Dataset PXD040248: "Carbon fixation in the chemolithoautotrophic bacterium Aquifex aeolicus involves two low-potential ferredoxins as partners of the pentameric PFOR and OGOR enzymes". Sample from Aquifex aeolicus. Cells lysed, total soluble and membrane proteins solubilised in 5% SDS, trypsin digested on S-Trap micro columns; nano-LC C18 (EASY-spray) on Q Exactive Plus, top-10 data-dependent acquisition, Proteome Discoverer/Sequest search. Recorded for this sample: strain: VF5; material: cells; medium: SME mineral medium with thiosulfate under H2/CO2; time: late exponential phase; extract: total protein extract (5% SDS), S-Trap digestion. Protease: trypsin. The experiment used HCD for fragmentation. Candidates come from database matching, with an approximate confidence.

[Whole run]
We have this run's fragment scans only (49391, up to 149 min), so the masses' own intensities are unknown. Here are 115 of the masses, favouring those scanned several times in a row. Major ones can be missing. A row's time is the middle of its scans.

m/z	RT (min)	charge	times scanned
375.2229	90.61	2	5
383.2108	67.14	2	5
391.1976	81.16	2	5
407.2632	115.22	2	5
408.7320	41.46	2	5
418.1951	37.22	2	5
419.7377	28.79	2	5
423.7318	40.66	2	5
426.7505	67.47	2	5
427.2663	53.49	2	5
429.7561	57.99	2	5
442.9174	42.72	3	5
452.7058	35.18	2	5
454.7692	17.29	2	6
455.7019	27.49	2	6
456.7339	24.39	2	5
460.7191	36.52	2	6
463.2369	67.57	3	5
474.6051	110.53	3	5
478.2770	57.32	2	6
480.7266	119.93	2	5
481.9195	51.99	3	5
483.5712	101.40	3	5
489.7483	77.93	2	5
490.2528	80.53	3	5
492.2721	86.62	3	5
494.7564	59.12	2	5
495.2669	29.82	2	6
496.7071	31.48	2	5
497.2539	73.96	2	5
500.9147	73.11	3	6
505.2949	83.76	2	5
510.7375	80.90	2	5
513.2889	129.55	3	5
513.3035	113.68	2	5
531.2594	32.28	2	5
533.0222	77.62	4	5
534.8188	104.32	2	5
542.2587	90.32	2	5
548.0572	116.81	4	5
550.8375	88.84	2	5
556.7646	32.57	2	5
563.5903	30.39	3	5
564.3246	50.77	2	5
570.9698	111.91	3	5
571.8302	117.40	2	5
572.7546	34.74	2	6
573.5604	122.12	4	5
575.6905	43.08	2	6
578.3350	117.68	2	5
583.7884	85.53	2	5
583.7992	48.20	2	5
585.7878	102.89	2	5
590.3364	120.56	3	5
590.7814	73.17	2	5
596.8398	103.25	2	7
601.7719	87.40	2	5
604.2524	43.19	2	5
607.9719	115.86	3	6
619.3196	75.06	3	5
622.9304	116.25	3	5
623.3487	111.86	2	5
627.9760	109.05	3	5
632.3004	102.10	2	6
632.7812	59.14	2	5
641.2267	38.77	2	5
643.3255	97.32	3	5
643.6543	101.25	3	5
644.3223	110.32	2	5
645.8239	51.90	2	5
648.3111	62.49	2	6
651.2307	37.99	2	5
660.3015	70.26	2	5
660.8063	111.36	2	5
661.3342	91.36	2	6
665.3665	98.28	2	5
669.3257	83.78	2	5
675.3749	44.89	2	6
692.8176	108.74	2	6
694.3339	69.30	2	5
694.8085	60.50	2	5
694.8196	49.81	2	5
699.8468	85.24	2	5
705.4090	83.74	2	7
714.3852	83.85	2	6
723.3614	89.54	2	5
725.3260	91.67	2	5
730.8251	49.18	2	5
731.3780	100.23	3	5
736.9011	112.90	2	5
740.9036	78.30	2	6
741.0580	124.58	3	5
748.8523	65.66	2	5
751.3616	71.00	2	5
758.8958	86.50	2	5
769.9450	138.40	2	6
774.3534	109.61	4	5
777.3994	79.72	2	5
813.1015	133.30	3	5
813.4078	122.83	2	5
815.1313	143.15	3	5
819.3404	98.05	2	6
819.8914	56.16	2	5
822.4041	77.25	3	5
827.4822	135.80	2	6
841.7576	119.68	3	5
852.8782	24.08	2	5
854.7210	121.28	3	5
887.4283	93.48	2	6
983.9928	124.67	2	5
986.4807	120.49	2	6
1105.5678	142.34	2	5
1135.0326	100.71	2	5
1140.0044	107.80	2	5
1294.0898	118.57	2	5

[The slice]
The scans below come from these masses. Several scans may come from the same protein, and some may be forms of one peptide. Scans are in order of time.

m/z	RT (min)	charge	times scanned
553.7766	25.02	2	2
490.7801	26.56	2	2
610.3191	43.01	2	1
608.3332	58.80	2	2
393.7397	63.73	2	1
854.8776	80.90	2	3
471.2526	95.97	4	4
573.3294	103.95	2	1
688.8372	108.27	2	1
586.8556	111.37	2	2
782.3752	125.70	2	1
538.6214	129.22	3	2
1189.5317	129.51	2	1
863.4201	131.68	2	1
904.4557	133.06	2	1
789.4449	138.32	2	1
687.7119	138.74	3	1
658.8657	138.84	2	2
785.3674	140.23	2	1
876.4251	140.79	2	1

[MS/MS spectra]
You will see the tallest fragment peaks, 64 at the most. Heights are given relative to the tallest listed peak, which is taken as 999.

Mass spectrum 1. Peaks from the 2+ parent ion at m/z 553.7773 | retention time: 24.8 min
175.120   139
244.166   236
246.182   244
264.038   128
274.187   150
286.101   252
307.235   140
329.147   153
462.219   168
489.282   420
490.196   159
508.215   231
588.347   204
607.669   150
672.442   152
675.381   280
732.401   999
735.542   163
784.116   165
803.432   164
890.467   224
Potential peptides:
- ESSAGSVSQVR	confident
From: DNA repair protein RadA (radA, O66827)
Assigned peaks: y7 (732.40); y4 (489.28); y6 (675.38); b3-H2O (286.10); y9 (890.47); y5 (588.35); y8 (803.43); y2 (274.19); y1 (175.12)

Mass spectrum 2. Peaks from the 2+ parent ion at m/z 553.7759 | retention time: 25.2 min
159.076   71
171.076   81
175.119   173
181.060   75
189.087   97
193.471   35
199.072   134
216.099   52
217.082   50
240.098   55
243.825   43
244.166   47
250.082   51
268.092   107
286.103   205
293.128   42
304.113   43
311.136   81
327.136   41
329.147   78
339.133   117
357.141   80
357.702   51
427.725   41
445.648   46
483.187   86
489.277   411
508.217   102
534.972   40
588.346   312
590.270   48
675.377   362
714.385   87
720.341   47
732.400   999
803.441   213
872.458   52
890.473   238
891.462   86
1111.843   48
Same precursor as scan 1 and at about the same time. The peaks in common include that scan's y1, y4, y5, y6, y7, y8 and y9.
Potential peptides:
- ESSAGSVSQVR	confident
From: DNA repair protein RadA (radA, O66827)
Assigned peaks: y7 (732.40); y4 (489.28); y6 (675.38); y5 (588.35); y9 (890.47); y8 (803.44); b3-H2O (286.10); y1 (175.12); b2-H2O (199.07); a2 (189.09); y7-H2O (714.39); b4-H2O (357.14); internal-SA (159.08); internal-SQ (216.10); y9-H2O (872.46); y7-H2O^2 (357.70); b2 (217.08); b3 (304.11)

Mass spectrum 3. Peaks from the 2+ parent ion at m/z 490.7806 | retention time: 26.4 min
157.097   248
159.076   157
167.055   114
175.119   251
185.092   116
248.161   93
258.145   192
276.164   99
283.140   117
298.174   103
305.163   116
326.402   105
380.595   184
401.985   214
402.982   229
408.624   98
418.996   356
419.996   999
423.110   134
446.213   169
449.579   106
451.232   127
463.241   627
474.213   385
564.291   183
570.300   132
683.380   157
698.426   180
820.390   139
Potential peptides:
- SPLINAHTK	probable
From: Magnesium transport protein CorA (corA, O67018)
Assigned peaks: a2 (157.10); y6 (683.38); y5 (570.30); b2 (185.09); b3 (298.17); y2 (248.16)

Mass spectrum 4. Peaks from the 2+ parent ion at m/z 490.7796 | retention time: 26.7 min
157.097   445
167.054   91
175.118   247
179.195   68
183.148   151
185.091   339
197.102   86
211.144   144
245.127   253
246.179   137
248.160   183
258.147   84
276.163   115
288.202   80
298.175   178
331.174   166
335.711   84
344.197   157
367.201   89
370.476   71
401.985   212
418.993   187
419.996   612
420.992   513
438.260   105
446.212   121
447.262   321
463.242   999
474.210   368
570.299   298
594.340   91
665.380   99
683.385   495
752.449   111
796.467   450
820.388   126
Same precursor as scan 3 and at about the same time. The peaks in common include that scan's b2, b3, y2, y5 and y6.
Potential peptides:
- SPLINAHTK	confident
From: Magnesium transport protein CorA (corA, O67018)
Assigned peaks: y6 (683.39); y7 (796.47); a2 (157.10); b2 (185.09); y8^2 (447.26); y5 (570.30); y2 (248.16); b3 (298.18); y8-H2O^2 (438.26); y6-H2O (665.38); b7^2 (367.20)

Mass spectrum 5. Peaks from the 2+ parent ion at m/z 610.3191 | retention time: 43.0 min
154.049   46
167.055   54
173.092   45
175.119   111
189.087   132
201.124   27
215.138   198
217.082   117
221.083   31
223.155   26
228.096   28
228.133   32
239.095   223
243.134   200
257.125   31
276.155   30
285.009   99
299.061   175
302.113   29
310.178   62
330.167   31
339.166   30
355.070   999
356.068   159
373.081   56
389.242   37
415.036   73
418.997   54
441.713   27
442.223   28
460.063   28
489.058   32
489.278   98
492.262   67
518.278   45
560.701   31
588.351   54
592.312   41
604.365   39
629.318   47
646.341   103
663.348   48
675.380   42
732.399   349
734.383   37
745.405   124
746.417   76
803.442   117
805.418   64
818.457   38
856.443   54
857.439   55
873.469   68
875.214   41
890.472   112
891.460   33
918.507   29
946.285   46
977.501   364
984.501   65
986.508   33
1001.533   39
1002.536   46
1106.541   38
Compared with scan 1, the neutral mass is about 113.08 Da heavier. Recurring here: that scan's y1, y4, y5, y6, y7, y8 and y9.
Potential peptides:
- LESSAGSVSQVR	confident
From: DNA repair protein RadA (radA, O66827)
Assigned peaks: y10 (977.50); y7 (732.40); b2 (243.13); a2 (215.14); y8 (803.44); y9 (890.47); y1 (175.12); y4 (489.28); y5 (588.35); y6 (675.38); y11 (1106.54); b3 (330.17)
Likely also present: SEQQVQELEK, charge 2, m/z 609.30; its peaks: b2 (217.08); y2 (276.16); y3 (389.24); y5 (646.34); y7 (873.47); y8 (1001.53)

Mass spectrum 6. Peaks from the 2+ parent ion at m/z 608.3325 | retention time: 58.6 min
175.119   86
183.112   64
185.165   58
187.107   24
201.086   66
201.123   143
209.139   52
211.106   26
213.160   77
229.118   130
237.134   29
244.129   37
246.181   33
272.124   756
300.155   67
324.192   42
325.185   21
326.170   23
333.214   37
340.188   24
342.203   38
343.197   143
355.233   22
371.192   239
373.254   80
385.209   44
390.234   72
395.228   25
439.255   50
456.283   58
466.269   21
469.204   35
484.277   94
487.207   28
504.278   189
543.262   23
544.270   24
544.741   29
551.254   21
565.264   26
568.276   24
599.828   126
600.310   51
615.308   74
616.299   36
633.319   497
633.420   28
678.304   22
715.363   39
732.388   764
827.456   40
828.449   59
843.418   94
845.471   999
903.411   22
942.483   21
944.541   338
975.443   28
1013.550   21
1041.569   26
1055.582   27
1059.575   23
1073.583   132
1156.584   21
Potential peptides:
- AAEVLVENGSVK	confident
From: Diaminopimelate decarboxylase (lysA, O67262)
Assigned peaks: y8 (845.47); y7 (732.39); b3 (272.12); y6 (633.32); y9 (944.54); b4 (371.19); y5 (504.28); a4 (343.20); internal-EV-CO (201.12); y10 (1073.58); internal-EV (229.12); b5 (484.28); internal-VL (213.16); y6-H2O (615.31); y4 (390.23); internal-AEV (300.16); internal-AE (201.09); y8-NH3 (828.45); internal-VL-CO (185.17); a5 (456.28); internal-EVL-H2O (324.19); y8-H2O (827.46); y7-NH3 (715.36); internal-EVL (342.20); y3 (333.21); a3 (244.13); y6-NH3 (616.30); y2 (246.18); y10-H2O (1055.58); internal-EV-H2O (211.11); internal-SV (187.11); b5-H2O (466.27)

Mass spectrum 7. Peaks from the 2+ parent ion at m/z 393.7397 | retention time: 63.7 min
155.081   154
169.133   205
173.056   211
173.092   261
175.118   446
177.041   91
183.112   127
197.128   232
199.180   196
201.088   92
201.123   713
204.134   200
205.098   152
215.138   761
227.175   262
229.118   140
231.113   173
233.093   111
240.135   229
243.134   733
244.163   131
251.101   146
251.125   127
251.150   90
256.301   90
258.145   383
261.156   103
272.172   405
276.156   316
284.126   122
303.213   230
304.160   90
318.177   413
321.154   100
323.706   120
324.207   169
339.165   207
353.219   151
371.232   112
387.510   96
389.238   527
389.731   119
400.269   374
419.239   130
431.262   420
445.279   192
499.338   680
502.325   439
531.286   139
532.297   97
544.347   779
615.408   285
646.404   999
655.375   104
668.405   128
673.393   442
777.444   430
Potential peptides:
- LELLGNK	confident
From: Magnesium transport protein CorA (corA, O67018)
Assigned peaks: y5 (544.35); a2 (215.14); b2 (243.13); y6 (673.39); y4 (431.26); y3 (318.18); y6-H2O (655.38); y2 (261.16)

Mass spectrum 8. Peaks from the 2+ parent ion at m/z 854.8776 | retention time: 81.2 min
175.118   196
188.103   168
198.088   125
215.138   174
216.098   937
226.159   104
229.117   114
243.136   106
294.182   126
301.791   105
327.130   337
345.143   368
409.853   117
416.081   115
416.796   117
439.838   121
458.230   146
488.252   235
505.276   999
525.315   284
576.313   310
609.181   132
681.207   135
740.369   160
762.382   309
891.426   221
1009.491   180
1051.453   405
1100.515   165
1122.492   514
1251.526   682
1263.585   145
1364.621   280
Potential peptides: no confident match

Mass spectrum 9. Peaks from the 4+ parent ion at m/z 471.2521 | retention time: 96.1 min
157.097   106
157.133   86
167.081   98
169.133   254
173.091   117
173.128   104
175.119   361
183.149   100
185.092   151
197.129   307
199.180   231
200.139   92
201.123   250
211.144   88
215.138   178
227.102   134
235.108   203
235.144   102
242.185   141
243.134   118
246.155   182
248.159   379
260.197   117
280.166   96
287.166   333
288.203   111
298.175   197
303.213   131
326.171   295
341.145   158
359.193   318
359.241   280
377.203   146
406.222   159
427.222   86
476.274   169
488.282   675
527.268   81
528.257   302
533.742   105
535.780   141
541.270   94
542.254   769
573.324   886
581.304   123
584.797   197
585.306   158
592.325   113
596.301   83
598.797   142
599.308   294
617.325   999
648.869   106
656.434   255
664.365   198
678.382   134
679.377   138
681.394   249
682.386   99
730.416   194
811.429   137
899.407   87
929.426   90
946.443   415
Potential peptides:
- PSIYNAYHHIIPVETK	confident
From: Diaminopimelate decarboxylase (lysA, O67262)
Assigned peaks: y5 (573.32); b9^2 (542.25); b8 (946.44); y2 (248.16); y5^2 (287.17); y3-H2O (359.19); internal-PVE (326.17); b3 (298.18); y4 (476.27); b2 (185.09); y3 (377.20); b10^2 (598.80); a2 (157.10); b9-NH3^2 (533.74); b2-H2O (167.08); b3-H2O (280.17); internal-PVET (427.22)

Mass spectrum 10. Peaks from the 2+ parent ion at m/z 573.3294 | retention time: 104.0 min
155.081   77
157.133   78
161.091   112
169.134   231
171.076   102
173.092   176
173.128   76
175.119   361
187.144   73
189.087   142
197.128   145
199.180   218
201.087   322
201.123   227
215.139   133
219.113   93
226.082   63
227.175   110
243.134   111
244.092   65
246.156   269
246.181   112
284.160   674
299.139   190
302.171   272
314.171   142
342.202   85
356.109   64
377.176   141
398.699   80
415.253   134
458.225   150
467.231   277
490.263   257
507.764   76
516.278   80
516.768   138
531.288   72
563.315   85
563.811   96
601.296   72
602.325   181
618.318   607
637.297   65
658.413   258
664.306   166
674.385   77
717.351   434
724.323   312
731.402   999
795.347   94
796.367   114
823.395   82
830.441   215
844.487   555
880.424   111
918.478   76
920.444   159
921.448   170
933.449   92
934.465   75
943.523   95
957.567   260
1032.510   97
Potential peptides:
- STLLLQISDR	confident
From: DNA repair protein RadA (radA, O66827)
Assigned peaks: y6 (731.40); b3-H2O (284.16); y5 (618.32); y7 (844.49); y1 (175.12); b3 (302.17); y8 (957.57); y4 (490.26); internal-IS (201.12); internal-LL-CO (199.18); internal-TL-H2O (197.13); b2 (189.09); y3 (377.18); b4 (415.25); internal-TL (215.14); a2 (161.09); internal-LL (227.18); b2-H2O (171.08); internal-IS-CO (173.13); internal-TL-CO (187.14); y5-NH3 (601.30)

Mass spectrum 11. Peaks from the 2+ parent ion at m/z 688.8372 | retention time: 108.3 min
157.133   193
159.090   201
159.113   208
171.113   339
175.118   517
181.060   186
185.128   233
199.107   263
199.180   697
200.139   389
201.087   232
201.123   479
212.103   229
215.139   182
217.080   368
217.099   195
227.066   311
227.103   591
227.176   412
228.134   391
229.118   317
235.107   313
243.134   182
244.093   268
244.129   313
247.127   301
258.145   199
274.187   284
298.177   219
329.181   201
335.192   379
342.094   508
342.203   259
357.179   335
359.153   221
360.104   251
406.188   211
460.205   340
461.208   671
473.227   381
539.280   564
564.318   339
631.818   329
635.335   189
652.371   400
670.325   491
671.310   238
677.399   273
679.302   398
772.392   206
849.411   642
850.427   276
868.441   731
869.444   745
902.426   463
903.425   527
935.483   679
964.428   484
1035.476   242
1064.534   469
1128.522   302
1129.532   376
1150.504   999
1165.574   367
Potential peptides:
- NPTEEEIEFLR	probable
From: Magnesium transport protein CorA (corA, O67018)
Assigned peaks: y7 (935.48); y1 (175.12); y8 (1064.53); y9 (1165.57); y4 (564.32); y10^2 (631.82); y5 (677.40); b2 (212.10)

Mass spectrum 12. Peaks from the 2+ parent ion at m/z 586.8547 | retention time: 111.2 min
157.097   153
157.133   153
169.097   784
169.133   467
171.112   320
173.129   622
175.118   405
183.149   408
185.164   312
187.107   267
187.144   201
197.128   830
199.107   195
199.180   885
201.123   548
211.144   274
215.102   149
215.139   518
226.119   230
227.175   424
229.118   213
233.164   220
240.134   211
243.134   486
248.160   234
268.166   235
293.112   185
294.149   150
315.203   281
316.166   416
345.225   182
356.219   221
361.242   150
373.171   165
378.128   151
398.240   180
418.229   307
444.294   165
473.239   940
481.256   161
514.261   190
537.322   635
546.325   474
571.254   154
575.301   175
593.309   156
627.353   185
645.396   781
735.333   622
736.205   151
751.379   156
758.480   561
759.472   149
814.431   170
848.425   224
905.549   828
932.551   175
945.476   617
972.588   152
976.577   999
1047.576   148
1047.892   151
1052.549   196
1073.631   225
Potential peptides:
- VPAFIVGQITK	confident
From: DNA repair protein RadA (radA, O66827)
Assigned peaks: y9 (976.58); b2 (197.13); y8 (905.55); y6 (645.40); y10^2 (537.32); y7 (758.48); y5 (546.33); a2 (169.13); internal-PAF (316.17); b3 (268.17); y2 (248.16); y10 (1073.63); internal-IVGQ (398.24); y3 (361.24)

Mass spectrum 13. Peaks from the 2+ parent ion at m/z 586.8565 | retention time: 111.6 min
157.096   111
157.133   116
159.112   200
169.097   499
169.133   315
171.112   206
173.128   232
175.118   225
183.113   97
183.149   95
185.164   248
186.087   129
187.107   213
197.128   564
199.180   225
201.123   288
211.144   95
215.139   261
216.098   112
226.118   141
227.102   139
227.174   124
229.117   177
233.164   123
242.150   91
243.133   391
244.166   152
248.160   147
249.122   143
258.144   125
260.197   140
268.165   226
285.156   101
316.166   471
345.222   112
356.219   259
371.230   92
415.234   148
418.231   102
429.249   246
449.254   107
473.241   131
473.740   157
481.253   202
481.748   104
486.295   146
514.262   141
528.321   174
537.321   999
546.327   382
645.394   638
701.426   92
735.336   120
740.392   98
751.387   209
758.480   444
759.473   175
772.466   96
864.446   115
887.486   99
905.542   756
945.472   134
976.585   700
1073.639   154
The same precursor as scan 12 and at about the same time. The peaks in common include scan 12's y2, y5, y6, y7, y8, y9, y10 and y10^2.
Potential peptides:
- VPAFIVGQITK	confident
From: DNA repair protein RadA (radA, O66827)
Assigned peaks: y10^2 (537.32); y8 (905.54); y9 (976.59); y6 (645.39); b2 (197.13); internal-PA (169.10); internal-PAF (316.17); y7 (758.48); y5 (546.33); a2 (169.13); internal-IT (215.14); internal-PAFI (429.25); b3 (268.17); b5 (528.32); y10 (1073.64); b4 (415.23); y2 (248.16); internal-GQ (186.09); internal-VG (157.10); internal-VGQ (285.16); y7-NH3^2 (371.23); internal-QI (242.15)

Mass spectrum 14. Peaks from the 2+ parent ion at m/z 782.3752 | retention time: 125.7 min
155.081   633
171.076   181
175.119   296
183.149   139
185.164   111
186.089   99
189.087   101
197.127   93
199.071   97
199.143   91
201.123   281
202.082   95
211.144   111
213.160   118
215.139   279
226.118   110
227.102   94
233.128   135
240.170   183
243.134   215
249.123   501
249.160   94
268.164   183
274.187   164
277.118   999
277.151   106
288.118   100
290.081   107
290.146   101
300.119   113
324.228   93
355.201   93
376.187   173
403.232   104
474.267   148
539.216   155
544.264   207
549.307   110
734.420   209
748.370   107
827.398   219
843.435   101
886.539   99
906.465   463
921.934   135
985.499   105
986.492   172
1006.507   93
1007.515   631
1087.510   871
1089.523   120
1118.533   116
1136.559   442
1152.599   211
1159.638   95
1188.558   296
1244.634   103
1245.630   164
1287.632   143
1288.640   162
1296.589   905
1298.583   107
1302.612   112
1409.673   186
Potential peptides:
- GPIC[Carbamidomethyl]ETGDFLALDR	confident
From: Diaminopimelate decarboxylase (lysA, O67262)
Assigned peaks: y11 (1296.59); b2 (155.08); y9 (1007.52); y8 (906.47); y10 (1136.56); y1 (175.12); y6 (734.42); y12 (1409.67); a3 (240.17); b3 (268.16); internal-DFL (376.19); y4 (474.27); y3 (403.23); y2 (290.15); internal-ETG (288.12)

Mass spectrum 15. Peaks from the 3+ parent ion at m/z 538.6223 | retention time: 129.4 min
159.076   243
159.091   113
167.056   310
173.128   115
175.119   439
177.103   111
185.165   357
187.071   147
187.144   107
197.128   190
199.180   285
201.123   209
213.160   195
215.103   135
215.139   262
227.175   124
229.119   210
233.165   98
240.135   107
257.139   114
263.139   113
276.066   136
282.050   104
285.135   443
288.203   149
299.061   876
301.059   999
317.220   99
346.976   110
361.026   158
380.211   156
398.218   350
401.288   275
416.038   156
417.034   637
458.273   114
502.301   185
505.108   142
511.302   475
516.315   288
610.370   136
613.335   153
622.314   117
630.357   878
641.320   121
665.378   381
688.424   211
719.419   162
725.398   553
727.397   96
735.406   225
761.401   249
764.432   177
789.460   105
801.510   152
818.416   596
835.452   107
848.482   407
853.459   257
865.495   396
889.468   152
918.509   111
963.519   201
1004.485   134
Potential peptides:
- HFIIVDAGMNDLIR	confident
From: Diaminopimelate decarboxylase (lysA, O67262)
Assigned peaks: y5 (630.36); y7 (818.42); b6 (725.40); b4 (511.30); b2 (285.14); y1 (175.12); b3 (398.22); y4 (516.32); y3 (401.29); b8 (853.46); y6 (761.40); b3-H2O (380.21); y5-NH3 (613.34); y2 (288.20); b5 (610.37); y9 (1004.49); a2 (257.14); b8-H2O (835.45)

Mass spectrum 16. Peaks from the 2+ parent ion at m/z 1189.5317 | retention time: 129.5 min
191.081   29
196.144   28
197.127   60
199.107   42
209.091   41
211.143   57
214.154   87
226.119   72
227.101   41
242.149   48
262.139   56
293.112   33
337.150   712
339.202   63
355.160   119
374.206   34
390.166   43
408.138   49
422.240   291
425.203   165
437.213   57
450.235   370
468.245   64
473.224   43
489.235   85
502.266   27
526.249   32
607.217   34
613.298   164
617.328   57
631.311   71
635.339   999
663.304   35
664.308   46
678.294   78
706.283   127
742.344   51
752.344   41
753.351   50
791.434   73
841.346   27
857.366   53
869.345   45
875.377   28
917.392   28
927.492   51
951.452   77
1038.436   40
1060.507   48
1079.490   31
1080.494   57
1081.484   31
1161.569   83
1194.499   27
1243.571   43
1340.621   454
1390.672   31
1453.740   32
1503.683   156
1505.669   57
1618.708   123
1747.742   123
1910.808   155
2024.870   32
Potential peptides:
- EPQIYEDYPYEC[Carbamidomethyl]GVPLYDK	confident
From: NADH-quinone oxidoreductase subunit A (nuoA1, O67392)
Assigned peaks: y5 (635.34); b3-H2O (337.15); y11 (1340.62); b4-H2O (450.24); y3 (425.20); b5-H2O (613.30); y12 (1503.68); y15 (1910.81); internal-PYEC[Carbamidomethyl]GV (706.28); y14 (1747.74); y13 (1618.71); b3 (355.16); internal-QI-CO (214.15); internal-PLYD (489.24); y8 (951.45); y7 (791.43); internal-PQ (226.12); b5 (631.31); b4 (468.25); internal-PQI (339.20); internal-VP (197.13); internal-PL (211.14); y9 (1080.49); y5-H2O (617.33); y2 (262.14); b7-H2O (857.37); b6-H2O (742.34); internal-YED (408.14); internal-QI (242.15); y10 (1243.57); internal-PYE (390.17); a2 (199.11); b2-H2O (209.09); b2 (227.10); y12^2 (752.34); b8 (1038.44); internal-PYEC[Carbamidomethyl]G (607.22); internal-PLY (374.21); internal-YE (293.11); b7 (875.38); internal-PQIY (502.27)

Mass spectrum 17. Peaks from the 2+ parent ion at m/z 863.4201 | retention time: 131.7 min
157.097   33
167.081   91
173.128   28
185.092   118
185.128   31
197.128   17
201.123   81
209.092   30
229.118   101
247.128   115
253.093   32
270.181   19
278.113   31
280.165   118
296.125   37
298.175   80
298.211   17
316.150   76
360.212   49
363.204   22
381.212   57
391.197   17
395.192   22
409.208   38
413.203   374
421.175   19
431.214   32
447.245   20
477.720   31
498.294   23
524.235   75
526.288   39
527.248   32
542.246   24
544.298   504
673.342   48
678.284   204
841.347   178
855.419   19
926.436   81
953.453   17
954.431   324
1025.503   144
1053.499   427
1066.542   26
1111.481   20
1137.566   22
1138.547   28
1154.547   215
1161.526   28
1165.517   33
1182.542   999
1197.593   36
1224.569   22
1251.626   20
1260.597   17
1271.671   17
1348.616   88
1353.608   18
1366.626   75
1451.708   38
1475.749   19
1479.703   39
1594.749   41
Potential peptides:
- RENYDYIVEPSLDI	confident
From: Diaminopimelate decarboxylase (lysA, O67262)
Assigned peaks: b9 (1182.54); y5 (544.30); b8 (1053.50); internal-VEPS (413.20); b7 (954.43); a9 (1154.55); b5 (678.28); b6 (841.35); a8 (1025.50); internal-PSL-H2O (280.17); internal-PS (185.09); y2 (247.13); y2-H2O (229.12); internal-PS-H2O (167.08); b11-H2O (1348.62); a7 (926.44); internal-SL (201.12); internal-PSL (298.18); internal-SLD (316.15); b11 (1366.63); y3 (360.21); y6 (673.34); b13 (1594.75); y5-H2O (526.29); b12 (1479.70); a12 (1451.71); b9-NH3 (1165.52); internal-PS-CO (157.10); b8^2 (527.25); b7^2 (477.72); internal-NY (278.11); internal-SL-CO (173.13); y4 (447.25)

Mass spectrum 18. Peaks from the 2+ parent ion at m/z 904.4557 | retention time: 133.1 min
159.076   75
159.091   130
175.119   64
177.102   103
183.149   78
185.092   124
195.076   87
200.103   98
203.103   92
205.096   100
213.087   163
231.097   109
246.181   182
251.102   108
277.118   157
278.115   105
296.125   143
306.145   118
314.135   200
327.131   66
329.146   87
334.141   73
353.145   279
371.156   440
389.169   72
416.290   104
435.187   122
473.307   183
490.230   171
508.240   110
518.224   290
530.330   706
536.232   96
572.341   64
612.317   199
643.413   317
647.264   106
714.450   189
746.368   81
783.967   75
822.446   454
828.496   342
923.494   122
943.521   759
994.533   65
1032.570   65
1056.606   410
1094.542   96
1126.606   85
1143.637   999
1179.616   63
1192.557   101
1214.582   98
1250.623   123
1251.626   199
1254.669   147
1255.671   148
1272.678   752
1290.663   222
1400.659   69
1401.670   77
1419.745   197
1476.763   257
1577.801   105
Potential peptides:
- ETTGFESLDNALGGGLVK	confident
From: DNA repair protein RadA (radA, O66827)
Assigned peaks: y12 (1143.64); y10 (943.52); y13 (1272.68); y6 (530.33); b4-H2O (371.16); y11 (1056.61); y9 (828.50); y7 (643.41); b5-H2O (518.22); y15 (1476.76); b3-H2O (314.14); y14 (1419.75); y8 (714.45); y5 (473.31); y2 (246.18); b2-H2O (213.09); internal-FE (277.12); y13-H2O isotope (1255.67); y13-H2O (1254.67); internal-TGFE (435.19); internal-TGF (306.15); a5 (508.24); b2 (231.10); b6-H2O (647.26); y16 (1577.80); y4 (416.29); internal-GF-CO (177.10); internal-GF (205.10); b5 (536.23); a2 (203.10); y12-NH3 (1126.61); internal-TG (159.08); internal-GFE (334.14); b4 (389.17)

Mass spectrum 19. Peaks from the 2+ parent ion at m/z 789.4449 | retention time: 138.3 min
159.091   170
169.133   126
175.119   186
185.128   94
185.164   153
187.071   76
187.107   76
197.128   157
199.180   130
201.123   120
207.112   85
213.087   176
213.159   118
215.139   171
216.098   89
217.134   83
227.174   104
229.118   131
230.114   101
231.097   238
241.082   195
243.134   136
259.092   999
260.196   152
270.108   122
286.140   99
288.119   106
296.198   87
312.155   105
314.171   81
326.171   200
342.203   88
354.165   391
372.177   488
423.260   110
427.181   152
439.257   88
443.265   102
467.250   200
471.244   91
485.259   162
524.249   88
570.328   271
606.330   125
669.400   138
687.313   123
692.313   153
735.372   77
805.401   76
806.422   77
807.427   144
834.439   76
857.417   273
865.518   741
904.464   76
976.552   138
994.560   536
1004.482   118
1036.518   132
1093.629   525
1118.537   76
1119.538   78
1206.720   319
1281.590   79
Potential peptides:
- EEILVEPVVFYIK	confident
From: Magnesium transport protein CorA (corA, O67018)
Assigned peaks: b2 (259.09); y7 (865.52); y8 (994.56); y9 (1093.63); b3 (372.18); b3-H2O (354.17); y10 (1206.72); y4 (570.33); a2 (231.10); b4-H2O (467.25); internal-VEP (326.17); b2-H2O (241.08); internal-EI-CO (215.14); b4 (485.26); internal-PV (197.13); internal-LV-CO (185.16); y2 (260.20); y5 (669.40); y8-H2O (976.55); internal-EI (243.13); internal-VE (229.12); internal-IL-CO (199.18); internal-PV-CO (169.13); internal-PVVFY (606.33); internal-VE-CO (201.12); internal-LV (213.16); y3 (423.26); internal-IL (227.17); internal-PVVF (443.27); internal-LVEP (439.26); internal-LVE (342.20); internal-PVV (296.20)

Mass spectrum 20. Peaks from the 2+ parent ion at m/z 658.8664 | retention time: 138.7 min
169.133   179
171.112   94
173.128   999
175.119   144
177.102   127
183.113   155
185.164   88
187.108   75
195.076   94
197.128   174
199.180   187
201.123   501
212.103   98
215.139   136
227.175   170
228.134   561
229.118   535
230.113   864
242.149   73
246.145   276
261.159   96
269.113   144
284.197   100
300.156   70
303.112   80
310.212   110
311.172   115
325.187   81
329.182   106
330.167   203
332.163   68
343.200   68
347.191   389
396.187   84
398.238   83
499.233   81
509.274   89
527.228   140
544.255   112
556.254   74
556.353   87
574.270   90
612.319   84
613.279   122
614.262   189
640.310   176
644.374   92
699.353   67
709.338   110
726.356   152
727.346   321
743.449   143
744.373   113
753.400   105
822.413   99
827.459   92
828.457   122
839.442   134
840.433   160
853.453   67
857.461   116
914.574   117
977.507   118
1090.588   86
Potential peptides:
- SIMGNAGILITQV	confident
From: Diaminopimelate decarboxylase (lysA, O67262)
Assigned peaks: a2 (173.13); internal-TQ (230.11); y2-H2O (228.13); y2-NH3 (229.12); b2 (201.12); y3 (347.19); b8-NH3 (727.35); y2 (246.15); y3-NH3 (330.17); b7-NH3 (614.26); internal-IL-CO (199.18); internal-IT-H2O (197.13); internal-IL (227.18); b9-NH3 (840.43); b2-H2O (183.11); b8-H2O (726.36); internal-IT (215.14); b9-H2O (839.44); b7-H2O (613.28); b9 (857.46); b8 (744.37); y3-H2O (329.18); internal-GIL (284.20); internal-TQ-H2O (212.10); internal-GI (171.11); b6 (574.27); internal-ITQ-H2O (325.19); internal-MGN (303.11); b6-H2O (556.25); internal-AGI (242.15); b3 (332.16); internal-ITQ (343.20)

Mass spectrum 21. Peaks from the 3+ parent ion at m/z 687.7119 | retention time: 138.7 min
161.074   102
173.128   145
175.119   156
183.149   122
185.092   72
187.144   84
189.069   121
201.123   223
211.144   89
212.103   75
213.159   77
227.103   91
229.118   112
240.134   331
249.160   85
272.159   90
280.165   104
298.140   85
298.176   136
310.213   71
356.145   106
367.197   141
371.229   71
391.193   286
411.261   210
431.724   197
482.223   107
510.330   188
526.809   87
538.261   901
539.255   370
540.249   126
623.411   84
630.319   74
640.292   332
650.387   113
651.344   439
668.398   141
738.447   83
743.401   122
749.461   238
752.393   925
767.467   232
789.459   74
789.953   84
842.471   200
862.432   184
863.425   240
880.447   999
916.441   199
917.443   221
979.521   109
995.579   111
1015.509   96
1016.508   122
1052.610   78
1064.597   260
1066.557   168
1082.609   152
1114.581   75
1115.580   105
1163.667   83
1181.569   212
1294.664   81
Potential peptides:
- EKPSLLVLDSVQTIFSER	confident
From: DNA repair protein RadA (radA, O66827)
Assigned peaks: y7 (880.45); y6 (752.39); y4 (538.26); y5 (651.34); b2-H2O (240.13); y3 (391.19); b10-H2O (1064.60); y7-NH3 (863.43); b7-H2O (749.46); b7 (767.47); internal-SL (201.12); y10 (1181.57); internal-PSLL (411.26); y7-H2O^2 (431.72); internal-PSLLV (510.33); y9 (1066.56); y1 (175.12); b10 (1082.61); internal-SL-CO (173.13); b6 (668.40); internal-PSL (298.18); b6-H2O (650.39); internal-LD (229.12); b9 (995.58); y8 (979.52); internal-PSL-H2O (280.17); internal-PSLLVL (623.41); b11-H2O (1163.67); y11 (1294.66); internal-LV (213.16); internal-PS (185.09)

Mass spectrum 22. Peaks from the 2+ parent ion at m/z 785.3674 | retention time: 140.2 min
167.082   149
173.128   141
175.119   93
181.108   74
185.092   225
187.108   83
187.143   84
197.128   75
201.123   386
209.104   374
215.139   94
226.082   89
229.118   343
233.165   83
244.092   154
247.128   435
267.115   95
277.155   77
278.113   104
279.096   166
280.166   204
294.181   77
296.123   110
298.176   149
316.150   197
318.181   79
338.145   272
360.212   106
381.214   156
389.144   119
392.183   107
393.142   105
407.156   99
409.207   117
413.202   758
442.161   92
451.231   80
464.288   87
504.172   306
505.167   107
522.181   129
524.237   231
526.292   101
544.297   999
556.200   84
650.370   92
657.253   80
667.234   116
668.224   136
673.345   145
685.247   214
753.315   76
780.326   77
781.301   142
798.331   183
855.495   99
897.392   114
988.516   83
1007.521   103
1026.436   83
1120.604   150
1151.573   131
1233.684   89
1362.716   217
Against scan 17, this peptide measures about 156.11 Da lighter. Recurring here: that scan's y2, y3, y5 and y6. Moved by the same mass: scan 17's b5 to 522.18 (b4 here), b6 to 685.25 (b5 here), b7 to 798.33 (b6 here), b8 to 897.39 (b7 here), b9 to 1026.44 (b8 here).
Potential peptides:
- ENYDYIVEPSLDI	confident
From: Diaminopimelate decarboxylase (lysA, O67262)
Assigned peaks: y5 (544.30); internal-VEPS (413.20); y2 (247.13); y2-H2O (229.12); b4-H2O (504.17); b5 (685.25); internal-PSL-H2O (280.17); internal-SLD (316.15); b6 (798.33); b2 (244.09); internal-PSL (298.18); y6 (673.35); b6-NH3 (781.30); b5-NH3 (668.22); b4 (522.18); b3-H2O (389.14); b5-H2O (667.23); b7 (897.39); internal-DYI (392.18); y3 (360.21); internal-NYD (393.14); y5-H2O (526.29); b3 (407.16); internal-YDY (442.16); b2-H2O (226.08); internal-NYDY (556.20); b8 (1026.44); a5 (657.25); b6-H2O (780.33)
Likely also present: AHEILEEVWGLFK, charge 2, m/z 785.92; its peaks: b2 (209.10); y2 (294.18); b3 (338.15); b4 (451.23); y4 (464.29); y8 (1007.52); y9 (1120.60); y10 (1233.68)

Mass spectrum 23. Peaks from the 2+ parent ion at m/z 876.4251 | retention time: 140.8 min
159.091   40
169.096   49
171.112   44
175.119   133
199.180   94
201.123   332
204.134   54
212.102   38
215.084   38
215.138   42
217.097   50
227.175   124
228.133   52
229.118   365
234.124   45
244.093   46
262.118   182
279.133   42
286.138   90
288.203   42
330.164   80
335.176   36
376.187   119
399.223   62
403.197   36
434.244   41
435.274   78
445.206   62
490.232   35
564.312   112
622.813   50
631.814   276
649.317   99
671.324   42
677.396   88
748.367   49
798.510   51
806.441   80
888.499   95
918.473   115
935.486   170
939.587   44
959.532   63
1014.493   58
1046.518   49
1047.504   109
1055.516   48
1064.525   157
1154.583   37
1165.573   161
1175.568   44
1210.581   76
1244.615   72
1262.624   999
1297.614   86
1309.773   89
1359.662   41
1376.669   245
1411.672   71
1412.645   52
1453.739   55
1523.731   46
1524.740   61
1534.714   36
Compared with scan 11, the neutral mass is about 375.18 Da heavier. Shared peaks include that scan's y1, y4, y5, y7, y8, y9 and y10^2.
Potential peptides:
- DLFNPTEEEIEFLR	confident
From: Magnesium transport protein CorA (corA, O67018)
Assigned peaks: y10 (1262.62); b2 (229.12); a2 (201.12); y10^2 (631.81); y11 (1376.67); internal-FN (262.12); y7 (935.49); y9 (1165.57); y8 (1064.53); y1 (175.12); b3 (376.19); y4 (564.31); y8-NH3 (1047.50); y5 (677.40); y6 (806.44); y3 (435.27); y10-H2O (1244.62); y12 isotope (1524.74); y10-H2O^2 (622.81); y8-H2O (1046.52); y12 (1523.73); internal-FN-CO (234.12); y2 (288.20); internal-NP (212.10); b4 (490.23)

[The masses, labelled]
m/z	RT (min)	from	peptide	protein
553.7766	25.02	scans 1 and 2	ESSAGSVSQVR	radA
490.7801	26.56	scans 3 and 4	SPLINAHTK	corA
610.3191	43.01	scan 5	LESSAGSVSQVR	radA
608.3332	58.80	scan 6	AAEVLVENGSVK	lysA
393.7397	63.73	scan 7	LELLGNK	corA
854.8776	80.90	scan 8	no label	-
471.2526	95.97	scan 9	PSIYNAYHHIIPVETK	lysA
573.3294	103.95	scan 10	STLLLQISDR	radA
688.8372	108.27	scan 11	NPTEEEIEFLR	corA
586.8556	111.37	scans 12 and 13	VPAFIVGQITK	radA
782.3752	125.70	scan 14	GPIC[Carbamidomethyl]ETGDFLALDR	lysA
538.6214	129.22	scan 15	HFIIVDAGMNDLIR	lysA
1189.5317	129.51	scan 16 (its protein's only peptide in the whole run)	EPQIYEDYPYEC[Carbamidomethyl]GVPLYDK	nuoA1 (rests on one peptide)
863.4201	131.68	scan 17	RENYDYIVEPSLDI	lysA
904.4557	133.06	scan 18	ETTGFESLDNALGGGLVK	radA
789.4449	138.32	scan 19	EEILVEPVVFYIK	corA
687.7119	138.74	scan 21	EKPSLLVLDSVQTIFSER	radA
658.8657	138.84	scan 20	SIMGNAGILITQV	lysA
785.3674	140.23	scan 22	ENYDYIVEPSLDI	lysA
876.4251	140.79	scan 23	DLFNPTEEEIEFLR	corA

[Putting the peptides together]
- Scans 1, 2, 5, 10, 12, 13, 18 and 21: 6 peptides of DNA repair protein RadA (radA, O66827). These scans cover residues 66-83, 98-107, 158-187 and 202-212 of its 444 residues.
- Scans 3, 4, 7, 11, 19 and 23: 5 peptides of Magnesium transport protein CorA (corA, O67018). These scans cover residues 38-51, 92-104, 155-161 and 208-216 of its 319 residues.
- Scans 6, 9, 14, 15, 17, 20 and 22: 7 peptides of Diaminopimelate decarboxylase (lysA, O67262). These scans cover residues 283-295, 305-334, 345-358, 391-402 and 407-420 of its 420 residues.